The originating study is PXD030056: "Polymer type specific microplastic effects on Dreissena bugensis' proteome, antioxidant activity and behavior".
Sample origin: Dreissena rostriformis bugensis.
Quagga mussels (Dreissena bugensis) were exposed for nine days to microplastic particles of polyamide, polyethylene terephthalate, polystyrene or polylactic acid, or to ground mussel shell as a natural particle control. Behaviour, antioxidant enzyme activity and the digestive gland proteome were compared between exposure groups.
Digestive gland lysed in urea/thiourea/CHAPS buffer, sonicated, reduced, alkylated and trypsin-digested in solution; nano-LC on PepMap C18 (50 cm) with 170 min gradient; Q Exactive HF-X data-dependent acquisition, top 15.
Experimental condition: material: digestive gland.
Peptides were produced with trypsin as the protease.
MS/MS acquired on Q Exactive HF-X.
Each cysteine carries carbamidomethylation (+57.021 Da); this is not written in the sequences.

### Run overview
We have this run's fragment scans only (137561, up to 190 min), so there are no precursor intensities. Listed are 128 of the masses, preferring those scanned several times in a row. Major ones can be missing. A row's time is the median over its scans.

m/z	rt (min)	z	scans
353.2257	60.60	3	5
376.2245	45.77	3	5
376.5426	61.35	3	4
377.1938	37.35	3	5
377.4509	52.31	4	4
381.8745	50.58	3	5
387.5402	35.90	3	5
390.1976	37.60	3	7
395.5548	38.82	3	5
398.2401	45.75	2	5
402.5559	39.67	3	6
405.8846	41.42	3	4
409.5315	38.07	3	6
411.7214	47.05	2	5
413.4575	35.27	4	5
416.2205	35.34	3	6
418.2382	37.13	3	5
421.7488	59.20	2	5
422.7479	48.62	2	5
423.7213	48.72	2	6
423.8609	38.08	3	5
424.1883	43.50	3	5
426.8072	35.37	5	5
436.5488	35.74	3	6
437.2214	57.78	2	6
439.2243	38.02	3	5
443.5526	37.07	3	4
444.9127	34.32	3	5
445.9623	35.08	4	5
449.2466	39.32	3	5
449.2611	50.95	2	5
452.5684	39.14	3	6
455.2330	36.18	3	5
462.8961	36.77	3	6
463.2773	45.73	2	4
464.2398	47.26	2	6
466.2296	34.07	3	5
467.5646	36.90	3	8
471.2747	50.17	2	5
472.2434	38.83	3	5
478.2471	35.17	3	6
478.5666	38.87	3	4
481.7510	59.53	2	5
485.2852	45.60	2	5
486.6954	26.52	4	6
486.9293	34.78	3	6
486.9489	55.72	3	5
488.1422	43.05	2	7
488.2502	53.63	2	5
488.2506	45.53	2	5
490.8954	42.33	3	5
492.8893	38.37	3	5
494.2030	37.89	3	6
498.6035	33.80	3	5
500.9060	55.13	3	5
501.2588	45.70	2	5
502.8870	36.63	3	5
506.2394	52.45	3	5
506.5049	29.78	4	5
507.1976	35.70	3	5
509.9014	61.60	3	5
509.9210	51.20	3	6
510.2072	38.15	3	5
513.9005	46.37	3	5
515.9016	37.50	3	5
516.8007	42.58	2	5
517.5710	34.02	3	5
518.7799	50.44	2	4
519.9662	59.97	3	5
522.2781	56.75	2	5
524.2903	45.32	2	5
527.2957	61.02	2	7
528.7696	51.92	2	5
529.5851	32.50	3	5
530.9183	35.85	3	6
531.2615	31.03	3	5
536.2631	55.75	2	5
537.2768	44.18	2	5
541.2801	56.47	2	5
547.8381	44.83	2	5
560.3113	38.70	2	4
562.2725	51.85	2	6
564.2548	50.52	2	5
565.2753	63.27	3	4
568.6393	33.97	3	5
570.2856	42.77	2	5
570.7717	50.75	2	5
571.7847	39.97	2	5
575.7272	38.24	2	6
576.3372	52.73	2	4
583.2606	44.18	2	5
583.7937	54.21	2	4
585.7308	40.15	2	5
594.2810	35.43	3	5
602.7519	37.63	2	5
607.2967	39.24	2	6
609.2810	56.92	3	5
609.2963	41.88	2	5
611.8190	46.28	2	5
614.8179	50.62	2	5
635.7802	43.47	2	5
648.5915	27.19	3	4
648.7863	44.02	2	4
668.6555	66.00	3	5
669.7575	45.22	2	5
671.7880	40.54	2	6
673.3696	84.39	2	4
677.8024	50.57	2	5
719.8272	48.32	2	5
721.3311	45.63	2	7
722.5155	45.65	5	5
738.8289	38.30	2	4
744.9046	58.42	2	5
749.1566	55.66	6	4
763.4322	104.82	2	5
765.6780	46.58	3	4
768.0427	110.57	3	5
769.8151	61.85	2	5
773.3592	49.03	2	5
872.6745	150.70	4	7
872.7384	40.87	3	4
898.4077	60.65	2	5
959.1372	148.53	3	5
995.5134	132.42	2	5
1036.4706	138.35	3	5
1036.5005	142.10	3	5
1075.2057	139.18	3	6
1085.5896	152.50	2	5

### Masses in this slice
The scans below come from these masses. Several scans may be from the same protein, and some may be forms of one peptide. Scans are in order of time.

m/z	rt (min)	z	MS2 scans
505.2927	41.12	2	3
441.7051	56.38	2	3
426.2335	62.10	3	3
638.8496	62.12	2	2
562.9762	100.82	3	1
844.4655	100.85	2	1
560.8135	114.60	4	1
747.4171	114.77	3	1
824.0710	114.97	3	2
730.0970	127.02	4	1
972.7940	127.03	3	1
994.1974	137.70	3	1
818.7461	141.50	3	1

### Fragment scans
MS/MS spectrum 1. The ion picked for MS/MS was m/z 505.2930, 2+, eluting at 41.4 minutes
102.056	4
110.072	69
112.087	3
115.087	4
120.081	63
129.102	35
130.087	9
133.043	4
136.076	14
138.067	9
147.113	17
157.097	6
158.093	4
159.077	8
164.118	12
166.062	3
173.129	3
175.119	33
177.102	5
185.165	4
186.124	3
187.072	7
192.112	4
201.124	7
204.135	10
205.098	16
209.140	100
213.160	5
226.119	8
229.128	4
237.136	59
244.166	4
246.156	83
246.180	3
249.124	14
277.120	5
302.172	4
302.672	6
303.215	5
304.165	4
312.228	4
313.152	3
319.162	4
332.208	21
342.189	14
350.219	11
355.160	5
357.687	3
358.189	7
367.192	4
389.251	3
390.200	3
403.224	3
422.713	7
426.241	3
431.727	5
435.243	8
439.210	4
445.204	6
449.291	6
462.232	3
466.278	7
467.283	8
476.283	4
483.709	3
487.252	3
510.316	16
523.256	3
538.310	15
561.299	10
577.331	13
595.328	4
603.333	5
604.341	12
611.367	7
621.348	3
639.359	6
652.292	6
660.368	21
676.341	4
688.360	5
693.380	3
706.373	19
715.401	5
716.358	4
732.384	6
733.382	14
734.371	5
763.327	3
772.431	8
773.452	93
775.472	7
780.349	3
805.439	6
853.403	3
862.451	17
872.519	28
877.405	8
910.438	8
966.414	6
ID: HVLVVTDAR
How sure: firm
From: hydroxyacid-oxoacid transhydrogenase (DPMN_072414, A0A9D3Z8I2, Dreissena polymorpha)
Ion assignments: 175.119 y1 +R, 246.156 y2 +A, 462.232 y4 +TD, 561.299 y5 +V, 660.368 y6 +V, 773.452 y7 +L, 872.519 y8 +V, 237.136 b2 +HV, 350.219 b3 +L, 449.291 b4 +V, 158.093 y1-NH3, 229.128 y2-NH3, 445.204 y4-NH3, 332.208 b3-H2O, 209.140 a2, 159.077 internal DA-CO, 173.129 internal VT-CO, 185.165 internal VL-CO, 187.072 internal DA, 201.124 internal VT, 213.160 internal VL, 312.228 internal VLV, 110.072 imm(H), 112.087 imm(R-NH3)

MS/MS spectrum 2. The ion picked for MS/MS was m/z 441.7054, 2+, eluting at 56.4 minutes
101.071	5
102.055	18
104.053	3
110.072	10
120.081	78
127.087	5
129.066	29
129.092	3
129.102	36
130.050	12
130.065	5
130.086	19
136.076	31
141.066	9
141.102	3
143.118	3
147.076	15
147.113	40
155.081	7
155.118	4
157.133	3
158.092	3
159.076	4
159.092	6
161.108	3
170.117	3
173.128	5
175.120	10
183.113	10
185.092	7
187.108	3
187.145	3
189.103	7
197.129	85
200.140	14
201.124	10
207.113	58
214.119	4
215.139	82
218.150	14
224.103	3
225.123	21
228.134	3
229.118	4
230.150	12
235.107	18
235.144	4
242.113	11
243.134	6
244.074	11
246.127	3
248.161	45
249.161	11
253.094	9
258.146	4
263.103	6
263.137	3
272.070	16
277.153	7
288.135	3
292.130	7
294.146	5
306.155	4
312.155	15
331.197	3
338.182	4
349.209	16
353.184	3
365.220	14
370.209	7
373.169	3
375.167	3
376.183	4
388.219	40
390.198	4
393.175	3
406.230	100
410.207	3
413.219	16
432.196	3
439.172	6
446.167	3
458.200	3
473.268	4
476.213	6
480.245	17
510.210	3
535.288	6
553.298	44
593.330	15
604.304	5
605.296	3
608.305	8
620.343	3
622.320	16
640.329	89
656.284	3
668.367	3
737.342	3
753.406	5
ID: ECIDFAK
How sure: good
From: hydroxyacid-oxoacid transhydrogenase (DPMN_072414, A0A9D3Z8I2, Dreissena polymorpha)
Ion assignments: 147.113 y1 +K, 218.150 y2 +A, 365.220 y3 +F, 480.245 y4 +D, 593.330 y5 +I, 129.102 y1-H2O, 130.086 y1-NH3, 200.140 y2-H2O, 201.124 y2-NH3, 272.070 b2-H2O, 102.055 a1, 375.167 a3, 120.081 imm(F)
Further peaks fit a co-eluting peptide: ELSFGTTK (2+, m/z 441.73): 243.134 b2, 248.161 y2, 349.209 y3, 406.230 y4, 553.298 y5, 640.329 y6

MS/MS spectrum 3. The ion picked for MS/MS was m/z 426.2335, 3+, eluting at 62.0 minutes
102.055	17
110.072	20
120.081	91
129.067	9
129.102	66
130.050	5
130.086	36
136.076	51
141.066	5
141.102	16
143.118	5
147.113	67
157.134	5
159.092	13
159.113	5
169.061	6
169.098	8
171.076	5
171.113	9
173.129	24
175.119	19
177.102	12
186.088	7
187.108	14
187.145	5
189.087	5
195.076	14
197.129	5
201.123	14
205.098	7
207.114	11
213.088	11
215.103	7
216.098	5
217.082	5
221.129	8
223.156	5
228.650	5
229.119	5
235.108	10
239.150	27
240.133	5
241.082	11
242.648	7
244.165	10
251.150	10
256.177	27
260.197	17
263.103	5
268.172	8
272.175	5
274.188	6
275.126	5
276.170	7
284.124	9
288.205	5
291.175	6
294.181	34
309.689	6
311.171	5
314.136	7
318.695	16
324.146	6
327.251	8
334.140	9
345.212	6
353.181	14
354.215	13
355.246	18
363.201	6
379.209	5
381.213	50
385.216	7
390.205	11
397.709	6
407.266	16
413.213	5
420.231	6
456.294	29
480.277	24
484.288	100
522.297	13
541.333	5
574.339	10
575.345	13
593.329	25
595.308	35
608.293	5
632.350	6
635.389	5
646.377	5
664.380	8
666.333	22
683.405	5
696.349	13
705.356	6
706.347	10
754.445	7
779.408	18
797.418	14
ID: VRVEPTDVSFK
How sure: firm
From: hydroxyacid-oxoacid transhydrogenase (DPMN_072414, A0A9D3Z8I2, Dreissena polymorpha)
Ion assignments: 147.113 y1 +K, 294.181 y2 +F, 381.213 y3 +S, 480.277 y4 +V, 595.308 y5 +D, 256.177 b2 +VR, 355.246 b3 +V, 484.288 b4 +E, 242.648 b4++, 291.175 b5++ +P, 797.418 b7 +TD, 129.102 y1-H2O, 130.086 y1-NH3, 276.170 y2-H2O, 363.201 y3-H2O, 239.150 b2-NH3, 120.081 b2-NH3++, 664.380 b6-H2O, 779.408 b7-H2O, 390.205 b7-H2O++, 327.251 a3, 456.294 a4, 420.231 precursor-H2O+++, 159.113 internal VS-CO, 169.098 internal VS-H2O, 187.108 internal VS, 189.087 internal TD-CO, 201.123 internal VE-CO, 207.114 internal SF-CO, 215.103 internal DV, 217.082 internal TD, 229.119 internal VE, 235.108 internal SF, 314.136 internal PTD, 102.055 imm(E)

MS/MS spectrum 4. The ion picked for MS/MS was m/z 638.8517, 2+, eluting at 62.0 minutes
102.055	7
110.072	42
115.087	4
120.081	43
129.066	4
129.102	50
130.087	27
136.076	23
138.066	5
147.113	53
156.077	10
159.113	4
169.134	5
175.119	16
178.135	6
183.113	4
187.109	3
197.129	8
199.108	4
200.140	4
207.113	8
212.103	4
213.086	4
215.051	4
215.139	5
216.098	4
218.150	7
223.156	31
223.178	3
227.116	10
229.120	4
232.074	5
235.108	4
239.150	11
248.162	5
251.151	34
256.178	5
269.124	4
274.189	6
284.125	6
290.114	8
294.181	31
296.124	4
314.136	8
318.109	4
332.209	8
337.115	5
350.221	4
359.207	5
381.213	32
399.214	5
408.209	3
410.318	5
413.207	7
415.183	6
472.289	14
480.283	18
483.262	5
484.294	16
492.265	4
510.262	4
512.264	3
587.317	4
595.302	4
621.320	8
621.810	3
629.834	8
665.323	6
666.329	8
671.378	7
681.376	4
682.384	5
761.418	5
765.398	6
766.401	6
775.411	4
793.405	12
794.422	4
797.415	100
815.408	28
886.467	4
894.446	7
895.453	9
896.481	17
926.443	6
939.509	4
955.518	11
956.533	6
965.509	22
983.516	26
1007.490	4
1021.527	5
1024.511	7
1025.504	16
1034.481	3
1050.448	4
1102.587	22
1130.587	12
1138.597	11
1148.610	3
Same neutral mass as scan 3, in a different charge state and at about the same time. Recurring here: that scan's b2, b4, b7, y1, y2, y3, y4 and y5.
ID: VRVEPTDVSFK
How sure: good
From: hydroxyacid-oxoacid transhydrogenase (DPMN_072414, A0A9D3Z8I2, Dreissena polymorpha)
Ion assignments: 147.113 y1 +K, 294.181 y2 +F, 381.213 y3 +S, 480.283 y4 +V, 595.302 y5 +D, 793.405 y7 +PT, 1021.527 y9 +VE, 256.178 b2 +VR, 484.294 b4 +VE, 682.384 b6 +PT, 797.415 b7 +D, 399.214 b7++, 896.481 b8 +V, 983.516 b9 +S, 492.265 b9++, 1130.587 b10 +F, 129.102 y1-H2O, 130.087 y1-NH3, 775.411 y7-H2O, 239.150 b2-NH3, 965.509 b9-H2O, 483.262 b9-H2O++, 955.518 a9, 1102.587 a10, 629.834 precursor-H2O++, 159.113 internal VS-CO, 187.109 internal VS, 199.108 internal PT, 207.113 internal SF-CO, 229.120 internal VE, 235.108 internal SF, 296.124 internal PTD-H2O, 314.136 internal PTD, 102.055 imm(E), 120.081 imm(F)

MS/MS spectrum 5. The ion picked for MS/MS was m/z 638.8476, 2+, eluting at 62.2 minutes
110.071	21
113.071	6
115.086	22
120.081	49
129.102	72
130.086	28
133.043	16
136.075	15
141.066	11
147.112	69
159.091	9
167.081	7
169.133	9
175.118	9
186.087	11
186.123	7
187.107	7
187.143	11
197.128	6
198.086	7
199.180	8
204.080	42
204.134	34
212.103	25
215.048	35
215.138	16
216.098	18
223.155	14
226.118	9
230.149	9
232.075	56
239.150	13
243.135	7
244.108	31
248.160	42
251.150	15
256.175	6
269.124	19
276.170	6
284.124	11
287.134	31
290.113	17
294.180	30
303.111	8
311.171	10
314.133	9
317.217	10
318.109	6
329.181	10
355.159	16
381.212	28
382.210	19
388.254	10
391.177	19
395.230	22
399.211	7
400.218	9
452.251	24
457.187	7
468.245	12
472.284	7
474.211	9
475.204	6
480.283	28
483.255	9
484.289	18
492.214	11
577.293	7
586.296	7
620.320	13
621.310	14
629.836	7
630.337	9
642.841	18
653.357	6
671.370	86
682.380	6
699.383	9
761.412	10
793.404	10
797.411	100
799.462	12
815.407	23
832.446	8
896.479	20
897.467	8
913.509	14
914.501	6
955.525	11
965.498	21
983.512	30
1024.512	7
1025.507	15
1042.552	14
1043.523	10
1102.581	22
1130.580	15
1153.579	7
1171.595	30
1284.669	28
Same neutral mass as scan 3, at another charge and at about the same time. The peaks in common include that scan's b2, b4, b7, y1, y2, y3 and y4.
ID: VRVEPTDVSFK
How sure: firm
From: hydroxyacid-oxoacid transhydrogenase (DPMN_072414, A0A9D3Z8I2, Dreissena polymorpha)
Ion assignments: 147.112 y1 +K, 294.180 y2 +F, 381.212 y3 +S, 480.283 y4 +V, 793.404 y7 +PTD, 256.175 b2 +VR, 484.289 b4 +VE, 682.380 b6 +PT, 797.411 b7 +D, 399.211 b7++, 896.479 b8 +V, 983.512 b9 +S, 1130.580 b10 +F, 129.102 y1-H2O, 130.086 y1-NH3, 276.170 y2-H2O, 577.293 y5-H2O, 239.150 b2-NH3, 965.498 b9-H2O, 483.255 b9-H2O++, 1102.581 a10, 629.836 precursor-H2O++, 630.337 precursor-NH3++, 314.133 internal PTD, 120.081 imm(F)

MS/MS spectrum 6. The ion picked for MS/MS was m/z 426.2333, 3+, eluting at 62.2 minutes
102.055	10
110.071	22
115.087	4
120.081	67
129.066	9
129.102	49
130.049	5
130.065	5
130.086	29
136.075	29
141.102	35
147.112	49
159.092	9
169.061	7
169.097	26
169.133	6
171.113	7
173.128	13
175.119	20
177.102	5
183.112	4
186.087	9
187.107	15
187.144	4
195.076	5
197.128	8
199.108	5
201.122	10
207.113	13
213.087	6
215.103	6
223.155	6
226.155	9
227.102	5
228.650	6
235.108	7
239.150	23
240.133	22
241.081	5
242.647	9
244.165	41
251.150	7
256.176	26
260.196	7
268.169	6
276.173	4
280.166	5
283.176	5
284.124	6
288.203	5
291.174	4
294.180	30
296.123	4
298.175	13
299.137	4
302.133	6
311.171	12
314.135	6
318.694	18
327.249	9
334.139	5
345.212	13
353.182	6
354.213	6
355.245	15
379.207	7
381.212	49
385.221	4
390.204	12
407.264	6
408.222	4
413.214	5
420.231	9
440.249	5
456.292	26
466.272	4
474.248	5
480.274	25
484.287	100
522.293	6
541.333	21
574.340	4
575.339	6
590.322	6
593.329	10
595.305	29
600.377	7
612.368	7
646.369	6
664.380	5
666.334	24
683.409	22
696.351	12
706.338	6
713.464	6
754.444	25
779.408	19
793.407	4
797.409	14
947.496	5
The same precursor as scan 3 and at about the same time. The peaks in common include scan 3's b4++, b5++, b7, y1, y2, y3, y4 and y5.
ID: VRVEPTDVSFK
How sure: firm
From: hydroxyacid-oxoacid transhydrogenase (DPMN_072414, A0A9D3Z8I2, Dreissena polymorpha)
Ion assignments: 147.112 y1 +K, 294.180 y2 +F, 381.212 y3 +S, 480.274 y4 +V, 595.305 y5 +D, 696.351 y6 +T, 793.407 y7 +P, 256.176 b2 +VR, 355.245 b3 +V, 484.287 b4 +E, 242.647 b4++, 291.174 b5++ +P, 797.409 b7 +TD, 129.102 y1-H2O, 130.086 y1-NH3, 239.150 b2-NH3, 120.081 b2-NH3++, 466.272 b4-H2O, 664.380 b6-H2O, 779.408 b7-H2O, 390.204 b7-H2O++, 327.249 a3, 456.292 a4, 420.231 precursor-H2O+++, 169.097 internal VS-H2O, 171.113 internal PT-CO, 187.107 internal VS, 199.108 internal PT, 207.113 internal SF-CO, 215.103 internal DV, 227.102 internal EP, 235.108 internal SF, 284.124 internal DVS-H2O, 296.123 internal PTD-H2O, 302.133 internal DVS, 314.135 internal PTD, 385.221 internal RVE, 102.055 imm(E)

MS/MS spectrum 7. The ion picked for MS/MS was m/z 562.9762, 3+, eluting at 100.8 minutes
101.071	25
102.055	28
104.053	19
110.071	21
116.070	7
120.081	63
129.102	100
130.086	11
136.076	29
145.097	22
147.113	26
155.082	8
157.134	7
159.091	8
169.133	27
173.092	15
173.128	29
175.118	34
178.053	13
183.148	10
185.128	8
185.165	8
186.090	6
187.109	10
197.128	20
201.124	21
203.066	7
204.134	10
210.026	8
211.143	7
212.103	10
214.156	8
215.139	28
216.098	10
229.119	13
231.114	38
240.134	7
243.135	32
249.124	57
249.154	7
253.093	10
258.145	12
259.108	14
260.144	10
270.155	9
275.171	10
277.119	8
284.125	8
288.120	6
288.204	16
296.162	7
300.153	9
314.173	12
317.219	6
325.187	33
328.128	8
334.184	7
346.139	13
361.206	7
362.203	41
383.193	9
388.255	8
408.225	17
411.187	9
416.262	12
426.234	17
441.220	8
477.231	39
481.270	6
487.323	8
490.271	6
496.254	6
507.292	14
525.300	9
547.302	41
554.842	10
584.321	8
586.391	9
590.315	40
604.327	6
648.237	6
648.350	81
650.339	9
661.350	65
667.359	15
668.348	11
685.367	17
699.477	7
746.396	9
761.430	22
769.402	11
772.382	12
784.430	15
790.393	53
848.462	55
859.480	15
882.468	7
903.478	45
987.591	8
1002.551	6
ID: MKPVQTVLEALDSQK
How sure: firm
From: hydroxyacid-oxoacid transhydrogenase (DPMN_072414, A0A9D3Z8I2, Dreissena polymorpha)
Ion assignments: 147.113 y1 +K, 275.171 y2 +Q, 362.203 y3 +S, 477.231 y4 +D, 590.315 y5 +L, 661.350 y6 +A, 790.393 y7 +E, 903.478 y8 +L, 1002.551 y9 +V, 260.144 b2 +MK, 584.321 b5 +PVQ, 685.367 b6 +T, 784.430 b7 +V, 129.102 y1-H2O, 130.086 y1-NH3, 258.145 y2-NH3, 173.092 y3-NH3++, 772.382 y7-H2O, 667.359 b6-H2O, 668.348 b6-NH3, 334.184 b6-H2O++, 296.162 internal LEA-H2O, 300.153 internal ALD, 314.173 internal LEA, 325.187 internal PVQ, 426.234 internal PVQT, 525.300 internal PVQTV, 101.071 imm(Q), 102.055 imm(E), 104.053 imm(M)
Further peaks fit a co-eluting peptide: QADILVVAIGK (2+, m/z 563.84): 204.134 y2, 317.219 y3, 388.255 y4, 487.323 y5, 586.391 y6, 699.477 y7

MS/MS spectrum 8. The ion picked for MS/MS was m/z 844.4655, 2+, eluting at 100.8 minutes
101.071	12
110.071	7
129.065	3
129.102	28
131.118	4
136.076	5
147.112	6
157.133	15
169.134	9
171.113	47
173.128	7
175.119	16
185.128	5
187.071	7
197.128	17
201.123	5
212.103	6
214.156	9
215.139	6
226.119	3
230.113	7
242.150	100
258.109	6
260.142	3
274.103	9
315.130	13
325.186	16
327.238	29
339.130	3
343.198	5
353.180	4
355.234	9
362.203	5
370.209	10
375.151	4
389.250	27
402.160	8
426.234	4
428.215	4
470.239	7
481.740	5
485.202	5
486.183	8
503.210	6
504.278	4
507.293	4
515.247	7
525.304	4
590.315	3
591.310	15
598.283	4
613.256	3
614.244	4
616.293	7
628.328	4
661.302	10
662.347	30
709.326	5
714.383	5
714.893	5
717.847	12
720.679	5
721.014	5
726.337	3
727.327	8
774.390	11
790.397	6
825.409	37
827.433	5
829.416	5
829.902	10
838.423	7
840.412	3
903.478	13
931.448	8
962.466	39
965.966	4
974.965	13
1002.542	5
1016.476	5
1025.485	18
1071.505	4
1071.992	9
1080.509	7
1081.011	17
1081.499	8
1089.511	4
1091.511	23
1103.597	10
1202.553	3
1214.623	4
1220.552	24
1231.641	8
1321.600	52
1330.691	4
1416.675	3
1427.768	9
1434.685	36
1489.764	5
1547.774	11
ID: MKPVQTVLEALDSQK isolated at M+1
How sure: good
From: hydroxyacid-oxoacid transhydrogenase (DPMN_072414, A0A9D3Z8I2, Dreissena polymorpha)
Ion assignments: 147.112 y1 +K, 362.203 y3 +SQ, 590.315 y5 +LD, 790.397 y7 +EA, 903.478 y8 +L, 1002.542 y9 +V, 1103.597 y10 +T, 1231.641 y11 +Q, 1427.768 y13 +PV, 714.383 y13++, 260.142 b2 +MK, 129.102 y1-H2O, 1214.623 y11-NH3, 101.071 imm(Q)

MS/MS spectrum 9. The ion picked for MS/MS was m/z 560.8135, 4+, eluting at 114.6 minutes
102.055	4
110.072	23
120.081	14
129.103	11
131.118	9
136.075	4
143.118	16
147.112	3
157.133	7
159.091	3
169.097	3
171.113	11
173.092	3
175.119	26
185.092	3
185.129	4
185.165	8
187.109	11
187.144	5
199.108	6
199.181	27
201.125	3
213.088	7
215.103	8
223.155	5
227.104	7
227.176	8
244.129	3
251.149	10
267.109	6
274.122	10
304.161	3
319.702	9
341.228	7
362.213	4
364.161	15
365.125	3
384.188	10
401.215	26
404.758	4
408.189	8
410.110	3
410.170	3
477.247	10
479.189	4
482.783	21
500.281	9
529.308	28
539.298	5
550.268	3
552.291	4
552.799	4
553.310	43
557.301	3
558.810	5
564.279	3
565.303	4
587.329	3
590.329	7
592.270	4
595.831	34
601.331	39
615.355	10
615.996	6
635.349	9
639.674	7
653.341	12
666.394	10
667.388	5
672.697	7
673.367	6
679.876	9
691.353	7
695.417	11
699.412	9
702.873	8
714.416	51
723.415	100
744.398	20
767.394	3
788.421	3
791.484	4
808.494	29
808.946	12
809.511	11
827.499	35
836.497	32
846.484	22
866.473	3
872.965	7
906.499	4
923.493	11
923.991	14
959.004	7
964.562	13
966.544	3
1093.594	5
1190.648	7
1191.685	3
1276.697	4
ID: ALRPDLGIVDPEHLITVPER
How sure: firm
From: hydroxyacid-oxoacid transhydrogenase (DPMN_072414, A0A9D3Z8I2, Dreissena polymorpha)
Ion assignments: 175.119 y1 +R, 304.161 y2 +E, 401.215 y3 +P, 500.281 y4 +V, 601.331 y5 +T, 714.416 y6 +I, 827.499 y7 +L, 964.562 y8 +H, 482.783 y8++, 1093.594 y9 +E, 1190.648 y10 +P, 595.831 y10++, 653.341 y11++ +D, 702.873 y12++ +V, 185.129 b2 +AL, 341.228 b3 +R, 553.310 b5 +PD, 666.394 b6 +L, 723.415 b7 +G, 362.213 b7++, 836.497 b8 +I, 1276.697 b12, 384.188 y3-NH3, 157.133 a2, 695.417 a7, 143.118 internal LG-CO, 171.113 internal LG, 185.092 internal PD-CO, 187.109 internal VD-CO, 199.108 internal PE-CO, 199.181 internal LI-CO, 201.125 internal TV, 213.088 internal PD, 215.103 internal VD, 223.155 internal HL-CO, 227.104 internal PE, 227.176 internal LI, 251.149 internal HL, 267.109 internal EH, 364.161 internal PEH, 477.247 internal PEHL, 479.189 internal DPEH, 590.329 internal PEHLI, 102.055 imm(E), 110.072 imm(H)

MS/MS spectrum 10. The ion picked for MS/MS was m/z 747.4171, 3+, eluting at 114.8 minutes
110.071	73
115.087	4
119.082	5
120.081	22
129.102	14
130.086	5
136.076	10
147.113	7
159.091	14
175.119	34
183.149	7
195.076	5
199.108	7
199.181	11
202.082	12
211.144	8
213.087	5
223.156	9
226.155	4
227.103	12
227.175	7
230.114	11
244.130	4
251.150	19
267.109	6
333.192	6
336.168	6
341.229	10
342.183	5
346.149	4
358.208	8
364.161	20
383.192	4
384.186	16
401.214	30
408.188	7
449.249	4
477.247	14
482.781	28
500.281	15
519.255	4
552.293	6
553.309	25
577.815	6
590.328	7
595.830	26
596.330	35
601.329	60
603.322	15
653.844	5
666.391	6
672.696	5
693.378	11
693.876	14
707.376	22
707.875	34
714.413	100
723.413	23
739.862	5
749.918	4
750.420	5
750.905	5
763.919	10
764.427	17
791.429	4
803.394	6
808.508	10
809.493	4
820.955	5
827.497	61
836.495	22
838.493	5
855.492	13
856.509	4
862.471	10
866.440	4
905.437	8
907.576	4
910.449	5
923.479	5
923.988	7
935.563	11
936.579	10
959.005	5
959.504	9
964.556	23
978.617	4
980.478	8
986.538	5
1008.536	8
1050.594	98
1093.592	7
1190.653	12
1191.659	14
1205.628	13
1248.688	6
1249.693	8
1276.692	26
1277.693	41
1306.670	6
Same neutral mass as scan 9, at another charge and at about the same time. Recurring here: scan 9's y5, y6, y7, y8, y8++, y9, y10 and y10++.
ID: ALRPDLGIVDPEHLITVPER
How sure: firm
From: hydroxyacid-oxoacid transhydrogenase (DPMN_072414, A0A9D3Z8I2, Dreissena polymorpha)
Ion assignments: 175.119 y1 +R, 401.214 y3 +PE, 500.281 y4 +V, 601.329 y5 +T, 714.413 y6 +I, 827.497 y7 +L, 964.556 y8 +H, 482.781 y8++, 1093.592 y9 +E, 1190.653 y10 +P, 595.830 y10++, 341.229 b3 +ALR, 553.309 b5 +PD, 666.391 b6 +L, 723.413 b7 +G, 836.495 b8 +I, 935.563 b9 +V, 1050.594 b10 +D, 1276.692 b12 +PE, 707.376 b13++ +H, 763.919 b14++ +L, 384.186 y3-NH3, 809.493 y7-H2O, 693.876 y12-H2O++, 750.420 y13-H2O++, 750.905 y13-NH3++, 862.471 b16-NH3++, 808.508 a8, 907.576 a9, 1248.688 a12, 199.108 internal PE-CO, 199.181 internal LI-CO, 213.087 internal PD, 223.156 internal HL-CO, 227.103 internal PE, 227.175 internal LI, 251.150 internal HL, 267.109 internal EH, 346.149 internal PEH-H2O, 364.161 internal PEH, 383.192 internal PDLG, 477.247 internal PEHL, 590.328 internal PEHLI, 110.071 imm(H), 596.330 y10++ 13C, 707.875 b13++ 13C, 764.427 b14++ 13C, 1191.659 y10 13C, 1249.693 a12 13C, 1277.693 b12 13C

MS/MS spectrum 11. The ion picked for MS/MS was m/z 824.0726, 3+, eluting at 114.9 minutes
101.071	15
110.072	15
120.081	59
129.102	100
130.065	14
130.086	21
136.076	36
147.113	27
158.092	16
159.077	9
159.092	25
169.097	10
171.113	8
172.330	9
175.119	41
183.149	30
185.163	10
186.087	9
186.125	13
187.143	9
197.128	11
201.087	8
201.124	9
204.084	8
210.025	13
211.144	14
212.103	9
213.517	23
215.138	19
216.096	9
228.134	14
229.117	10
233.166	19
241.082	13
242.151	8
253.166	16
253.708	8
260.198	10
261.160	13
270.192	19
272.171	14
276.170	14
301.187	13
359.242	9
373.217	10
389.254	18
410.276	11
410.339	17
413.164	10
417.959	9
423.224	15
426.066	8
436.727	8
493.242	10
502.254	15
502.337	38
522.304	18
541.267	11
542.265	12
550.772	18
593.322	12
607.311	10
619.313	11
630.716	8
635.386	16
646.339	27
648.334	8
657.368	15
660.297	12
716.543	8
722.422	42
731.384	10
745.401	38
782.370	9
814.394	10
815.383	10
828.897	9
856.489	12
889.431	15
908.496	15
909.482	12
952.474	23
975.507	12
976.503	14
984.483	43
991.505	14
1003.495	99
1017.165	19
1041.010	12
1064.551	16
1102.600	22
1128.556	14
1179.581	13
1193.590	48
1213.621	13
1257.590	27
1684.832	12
ID: LRPSYQGSNPISDM(ox)WSLYALR
How sure: good
From: hydroxyacid-oxoacid transhydrogenase (DPMN_072414, A0A9D3Z8I2, Dreissena polymorpha)
Ion assignments: 175.119 y1 +R, 359.242 y3 +AL, 522.304 y4 +Y, 635.386 y5 +L, 722.422 y6 +S, 908.496 y7 +W, 1257.590 y10 +SDM(ox), 270.192 b2 +LR, 745.401 b6, 1003.495 b9 +GSN, 502.254 b9++, 550.772 b10++ +P, 1213.621 b11 +I, 607.311 b11++, 158.092 y1-NH3, 1193.590 y10-CH4SO, 253.166 b2-NH3, 493.242 b9-H2O++, 542.265 b10-NH3++, 975.507 a9, 101.071 imm(Q), 136.076 imm(Y), 159.092 imm(W), 976.503 a9 13C

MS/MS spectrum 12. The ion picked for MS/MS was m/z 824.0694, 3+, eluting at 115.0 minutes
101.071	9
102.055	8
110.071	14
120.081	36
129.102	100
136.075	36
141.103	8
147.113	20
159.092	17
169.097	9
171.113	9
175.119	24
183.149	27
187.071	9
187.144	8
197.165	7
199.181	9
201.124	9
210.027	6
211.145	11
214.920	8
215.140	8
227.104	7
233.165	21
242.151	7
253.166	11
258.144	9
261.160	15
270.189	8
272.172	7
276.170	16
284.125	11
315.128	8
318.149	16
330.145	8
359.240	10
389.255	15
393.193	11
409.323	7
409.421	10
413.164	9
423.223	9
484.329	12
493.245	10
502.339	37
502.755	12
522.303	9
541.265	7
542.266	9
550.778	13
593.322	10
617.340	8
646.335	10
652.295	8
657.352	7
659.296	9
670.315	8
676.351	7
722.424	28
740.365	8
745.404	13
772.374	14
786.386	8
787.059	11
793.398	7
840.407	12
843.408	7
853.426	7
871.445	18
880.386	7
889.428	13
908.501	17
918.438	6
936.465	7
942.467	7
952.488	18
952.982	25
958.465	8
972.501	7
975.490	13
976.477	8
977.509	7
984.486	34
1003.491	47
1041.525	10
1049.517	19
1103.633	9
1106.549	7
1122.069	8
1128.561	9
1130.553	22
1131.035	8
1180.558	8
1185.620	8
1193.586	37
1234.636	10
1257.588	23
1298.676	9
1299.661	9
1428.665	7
Same precursor as scan 11 and at about the same time. The peaks in common include that scan's b9, b10++, y1, y3, y4, y6, y7 and y10.
ID: LRPSYQGSNPISDM(ox)WSLYALR
How sure: good
From: hydroxyacid-oxoacid transhydrogenase (DPMN_072414, A0A9D3Z8I2, Dreissena polymorpha)
Ion assignments: 175.119 y1 +R, 359.240 y3 +AL, 522.303 y4 +Y, 722.424 y6 +SL, 908.501 y7 +W, 1257.588 y10 +SDM(ox), 786.386 y20+++, 270.189 b2 +LR, 617.340 b5 +PSY, 745.404 b6 +Q, 1003.491 b9 +GSN, 550.778 b10++ +P, 918.438 b16++, 1193.586 y10-CH4SO, 253.166 b2-NH3, 393.193 b7-NH3++, 871.445 b8-H2O, 493.245 b9-H2O++, 542.266 b10-NH3++, 101.071 imm(Q), 136.075 imm(Y), 159.092 imm(W)

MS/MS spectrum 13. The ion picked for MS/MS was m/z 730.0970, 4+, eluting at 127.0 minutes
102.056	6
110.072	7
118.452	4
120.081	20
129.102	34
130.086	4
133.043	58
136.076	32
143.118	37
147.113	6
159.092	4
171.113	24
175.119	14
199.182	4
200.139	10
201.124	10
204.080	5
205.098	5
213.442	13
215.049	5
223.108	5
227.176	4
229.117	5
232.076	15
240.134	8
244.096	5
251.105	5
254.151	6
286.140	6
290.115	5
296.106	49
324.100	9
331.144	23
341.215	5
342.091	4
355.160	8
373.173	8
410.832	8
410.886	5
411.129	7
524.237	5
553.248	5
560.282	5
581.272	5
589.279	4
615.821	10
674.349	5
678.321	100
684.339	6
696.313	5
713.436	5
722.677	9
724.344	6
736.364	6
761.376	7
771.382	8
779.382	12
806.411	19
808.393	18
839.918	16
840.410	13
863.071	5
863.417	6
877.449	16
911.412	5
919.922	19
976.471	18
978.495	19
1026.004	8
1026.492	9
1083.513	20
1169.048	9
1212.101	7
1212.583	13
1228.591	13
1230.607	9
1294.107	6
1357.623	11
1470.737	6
ID: VACYSGIDVLCHAIESYTAKPYNER isolated at M+1
How sure: firm
From: hydroxyacid-oxoacid transhydrogenase (DPMN_072414, A0A9D3Z8I2, Dreissena polymorpha)
Ion assignments: 175.119 y1 +R, 581.272 y4 +YNE, 678.321 y5 +P, 806.411 y6 +K, 877.449 y7 +A, 978.495 y8 +T, 1228.591 y10 +SY, 1357.623 y11 +E, 1470.737 y12 +I, 771.382 y13++ +A, 839.918 y14++ +H, 560.282 y14+++, 919.922 y15++ +C, 976.471 y16++ +L, 1026.004 y17++ +V, 684.339 y17+++, 1083.513 y18++ +D, 722.677 y18+++, 1212.101 y21++ +SGI, 808.393 y21+++, 171.113 b2 +VA, 331.144 b3 +C, 779.382 b21+++, 911.412 y15-NH3++, 143.118 a2, 200.139 internal AK, 201.124 internal ID-CO, 204.080 internal AC-CO, 223.108 internal YS-CO, 229.117 internal ID, 232.076 internal AC, 251.105 internal YS, 286.140 internal GID, 296.106 internal CY-CO, 324.100 internal CY, 373.173 internal SGID, 102.056 imm(E), 110.072 imm(H), 133.043 imm(C(cam)), 136.076 imm(Y)

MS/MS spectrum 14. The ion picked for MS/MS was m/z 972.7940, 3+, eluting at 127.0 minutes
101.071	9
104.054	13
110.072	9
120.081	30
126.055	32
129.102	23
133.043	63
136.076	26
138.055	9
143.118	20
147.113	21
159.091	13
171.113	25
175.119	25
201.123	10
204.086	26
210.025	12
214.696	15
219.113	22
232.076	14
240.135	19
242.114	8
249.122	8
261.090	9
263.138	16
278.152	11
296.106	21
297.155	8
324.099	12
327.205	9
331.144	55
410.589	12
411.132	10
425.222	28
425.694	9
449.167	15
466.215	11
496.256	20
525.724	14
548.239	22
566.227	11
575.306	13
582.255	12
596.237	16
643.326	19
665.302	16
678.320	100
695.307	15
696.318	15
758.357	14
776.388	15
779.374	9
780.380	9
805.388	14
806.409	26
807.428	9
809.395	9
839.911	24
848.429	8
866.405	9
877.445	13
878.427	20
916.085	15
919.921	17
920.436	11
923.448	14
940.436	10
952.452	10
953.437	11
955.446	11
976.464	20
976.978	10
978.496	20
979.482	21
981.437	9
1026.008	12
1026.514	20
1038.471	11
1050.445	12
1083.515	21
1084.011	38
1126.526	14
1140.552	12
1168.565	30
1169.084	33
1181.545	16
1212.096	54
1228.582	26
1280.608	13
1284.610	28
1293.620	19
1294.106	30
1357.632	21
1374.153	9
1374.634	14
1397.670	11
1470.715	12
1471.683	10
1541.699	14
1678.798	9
ID: VACYSGIDVLCHAIESYTAKPYNER
How sure: firm
From: hydroxyacid-oxoacid transhydrogenase (DPMN_072414, A0A9D3Z8I2, Dreissena polymorpha)
Ion assignments: 175.119 y1 +R, 678.320 y5, 806.409 y6 +K, 877.445 y7 +A, 978.496 y8 +T, 1228.582 y10 +SY, 1357.632 y11 +E, 1470.715 y12 +I, 1678.798 y14 +HA, 839.911 y14++, 919.921 y15++ +C, 976.464 y16++ +L, 1026.008 y17++ +V, 1083.515 y18++ +D, 1212.096 y21++ +SGI, 1293.620 y22++ +Y, 916.085 y23+++ +C, 171.113 b2 +VA, 331.144 b3 +C, 780.380 b14++, 1168.565 b21++, 1284.610 y22-H2O++, 1541.699 b14-H2O, 143.118 a2, 411.132 internal CYS, 110.072 imm(H), 133.043 imm(C(cam)), 136.076 imm(Y), 1026.514 y17++ 13C, 1084.011 y18++ 13C

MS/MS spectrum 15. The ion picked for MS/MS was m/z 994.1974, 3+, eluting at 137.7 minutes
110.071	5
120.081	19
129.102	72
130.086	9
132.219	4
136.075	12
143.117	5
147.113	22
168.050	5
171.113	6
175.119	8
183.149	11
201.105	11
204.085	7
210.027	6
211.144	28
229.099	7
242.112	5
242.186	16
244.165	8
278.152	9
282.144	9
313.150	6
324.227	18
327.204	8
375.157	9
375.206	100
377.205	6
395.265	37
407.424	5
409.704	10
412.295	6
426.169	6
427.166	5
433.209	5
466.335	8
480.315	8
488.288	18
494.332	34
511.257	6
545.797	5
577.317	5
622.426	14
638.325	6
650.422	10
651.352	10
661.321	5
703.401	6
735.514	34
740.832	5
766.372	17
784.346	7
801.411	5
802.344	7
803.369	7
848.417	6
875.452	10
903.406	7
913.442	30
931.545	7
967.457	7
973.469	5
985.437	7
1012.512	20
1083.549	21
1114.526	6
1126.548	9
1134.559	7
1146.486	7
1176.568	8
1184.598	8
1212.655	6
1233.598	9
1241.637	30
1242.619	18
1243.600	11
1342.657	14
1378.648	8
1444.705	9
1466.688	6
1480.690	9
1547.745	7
ID: LKPLIAVPTTAGTGSETTGTAVFDYLPMK isolated at M+1
How sure: firm
From: hydroxyacid-oxoacid transhydrogenase (DPMN_072414, A0A9D3Z8I2, Dreissena polymorpha)
Ion assignments: 147.113 y1 +K, 278.152 y2 +M, 375.206 y3 +P, 488.288 y4 +L, 651.352 y5 +Y, 766.372 y6 +D, 913.442 y7 +F, 1012.512 y8 +V, 1083.549 y9 +A, 1184.598 y10 +T, 1241.637 y11 +G, 1342.657 y12 +T, 973.469 y19++, 242.186 b2 +LK, 735.514 b7, 129.102 y1-H2O, 130.086 y1-NH3, 1114.526 y22-NH3++, 324.227 internal PLI, 395.265 internal PLIA, 433.209 internal AVFD, 494.332 internal PLIAV, 120.081 imm(F), 136.075 imm(Y)

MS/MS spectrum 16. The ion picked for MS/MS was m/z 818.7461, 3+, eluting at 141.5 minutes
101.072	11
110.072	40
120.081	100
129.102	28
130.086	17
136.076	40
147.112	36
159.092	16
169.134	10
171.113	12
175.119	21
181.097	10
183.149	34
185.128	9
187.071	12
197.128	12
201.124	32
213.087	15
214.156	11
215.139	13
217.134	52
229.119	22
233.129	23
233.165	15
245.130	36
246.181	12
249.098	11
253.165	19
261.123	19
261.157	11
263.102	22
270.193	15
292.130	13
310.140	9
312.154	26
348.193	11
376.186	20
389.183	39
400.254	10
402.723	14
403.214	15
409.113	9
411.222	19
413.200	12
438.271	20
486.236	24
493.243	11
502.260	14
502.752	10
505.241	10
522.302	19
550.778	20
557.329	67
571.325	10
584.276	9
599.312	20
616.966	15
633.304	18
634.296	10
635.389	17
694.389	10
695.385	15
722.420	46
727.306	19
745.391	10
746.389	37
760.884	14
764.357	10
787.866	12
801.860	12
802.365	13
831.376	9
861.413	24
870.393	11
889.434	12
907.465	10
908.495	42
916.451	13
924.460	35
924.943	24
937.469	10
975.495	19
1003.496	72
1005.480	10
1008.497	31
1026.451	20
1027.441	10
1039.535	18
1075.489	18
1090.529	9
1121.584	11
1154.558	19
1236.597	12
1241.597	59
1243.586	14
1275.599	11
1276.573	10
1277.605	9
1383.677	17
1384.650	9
Against scan 12, this peptide measures about 15.97 Da lighter. The peaks in common include that scan's b2, b6, b9, b10++, y1, y4, y6 and y7. Moved by the same mass: that scan's y10 to 1241.597.
ID: LRPSYQGSNPISDMWSLYALR
How sure: firm
From: hydroxyacid-oxoacid transhydrogenase (DPMN_072414, A0A9D3Z8I2, Dreissena polymorpha)
Ion assignments: 175.119 y1 +R, 522.302 y4 +YAL, 635.389 y5 +L, 722.420 y6 +S, 908.495 y7 +W, 1039.535 y8 +M, 1154.558 y9 +D, 1241.597 y10 +S, 270.193 b2 +LR, 745.391 b6, 1003.496 b9 +GSN, 550.778 b10++ +P, 253.165 b2-NH3, 493.243 b9-H2O++, 1075.489 b19-NH3++, 975.495 a9, 348.193 internal LYA, 413.200 internal PISD, 101.072 imm(Q), 136.076 imm(Y), 159.092 imm(W)

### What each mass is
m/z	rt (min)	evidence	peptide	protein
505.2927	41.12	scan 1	HVLVVTDAR	hydroxyacid-oxoacid transhydrogenase (A0A9D3Z8I2)
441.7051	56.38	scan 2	ECIDFAK	hydroxyacid-oxoacid transhydrogenase (A0A9D3Z8I2)
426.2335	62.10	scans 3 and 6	VRVEPTDVSFK	hydroxyacid-oxoacid transhydrogenase (A0A9D3Z8I2)
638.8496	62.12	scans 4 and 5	VRVEPTDVSFK	hydroxyacid-oxoacid transhydrogenase (A0A9D3Z8I2)
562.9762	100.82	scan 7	MKPVQTVLEALDSQK	hydroxyacid-oxoacid transhydrogenase (A0A9D3Z8I2)
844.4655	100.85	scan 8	MKPVQTVLEALDSQK isolated at M+1	hydroxyacid-oxoacid transhydrogenase (A0A9D3Z8I2)
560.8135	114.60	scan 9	ALRPDLGIVDPEHLITVPER	hydroxyacid-oxoacid transhydrogenase (A0A9D3Z8I2)
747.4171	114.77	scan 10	ALRPDLGIVDPEHLITVPER	hydroxyacid-oxoacid transhydrogenase (A0A9D3Z8I2)
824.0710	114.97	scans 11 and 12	LRPSYQGSNPISDM(ox)WSLYALR	hydroxyacid-oxoacid transhydrogenase (A0A9D3Z8I2)
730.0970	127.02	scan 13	VACYSGIDVLCHAIESYTAKPYNER isolated at M+1	hydroxyacid-oxoacid transhydrogenase (A0A9D3Z8I2)
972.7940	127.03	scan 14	VACYSGIDVLCHAIESYTAKPYNER	hydroxyacid-oxoacid transhydrogenase (A0A9D3Z8I2)
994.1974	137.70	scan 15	LKPLIAVPTTAGTGSETTGTAVFDYLPMK isolated at M+1	hydroxyacid-oxoacid transhydrogenase (A0A9D3Z8I2)
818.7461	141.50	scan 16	LRPSYQGSNPISDMWSLYALR	hydroxyacid-oxoacid transhydrogenase (A0A9D3Z8I2)

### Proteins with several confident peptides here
- Scans 1, 2, 3, 4, 5, 6, 7, 8, 9, 10, 11, 12, 13, 14, 15 and 16: 8 peptides of hydroxyacid-oxoacid transhydrogenase (DPMN_072414, A0A9D3Z8I2, Dreissena polymorpha). These scans cover residues 74-82, 86-100, 109-126, 177-205, 214-258 and 267-287 of its 466 residues.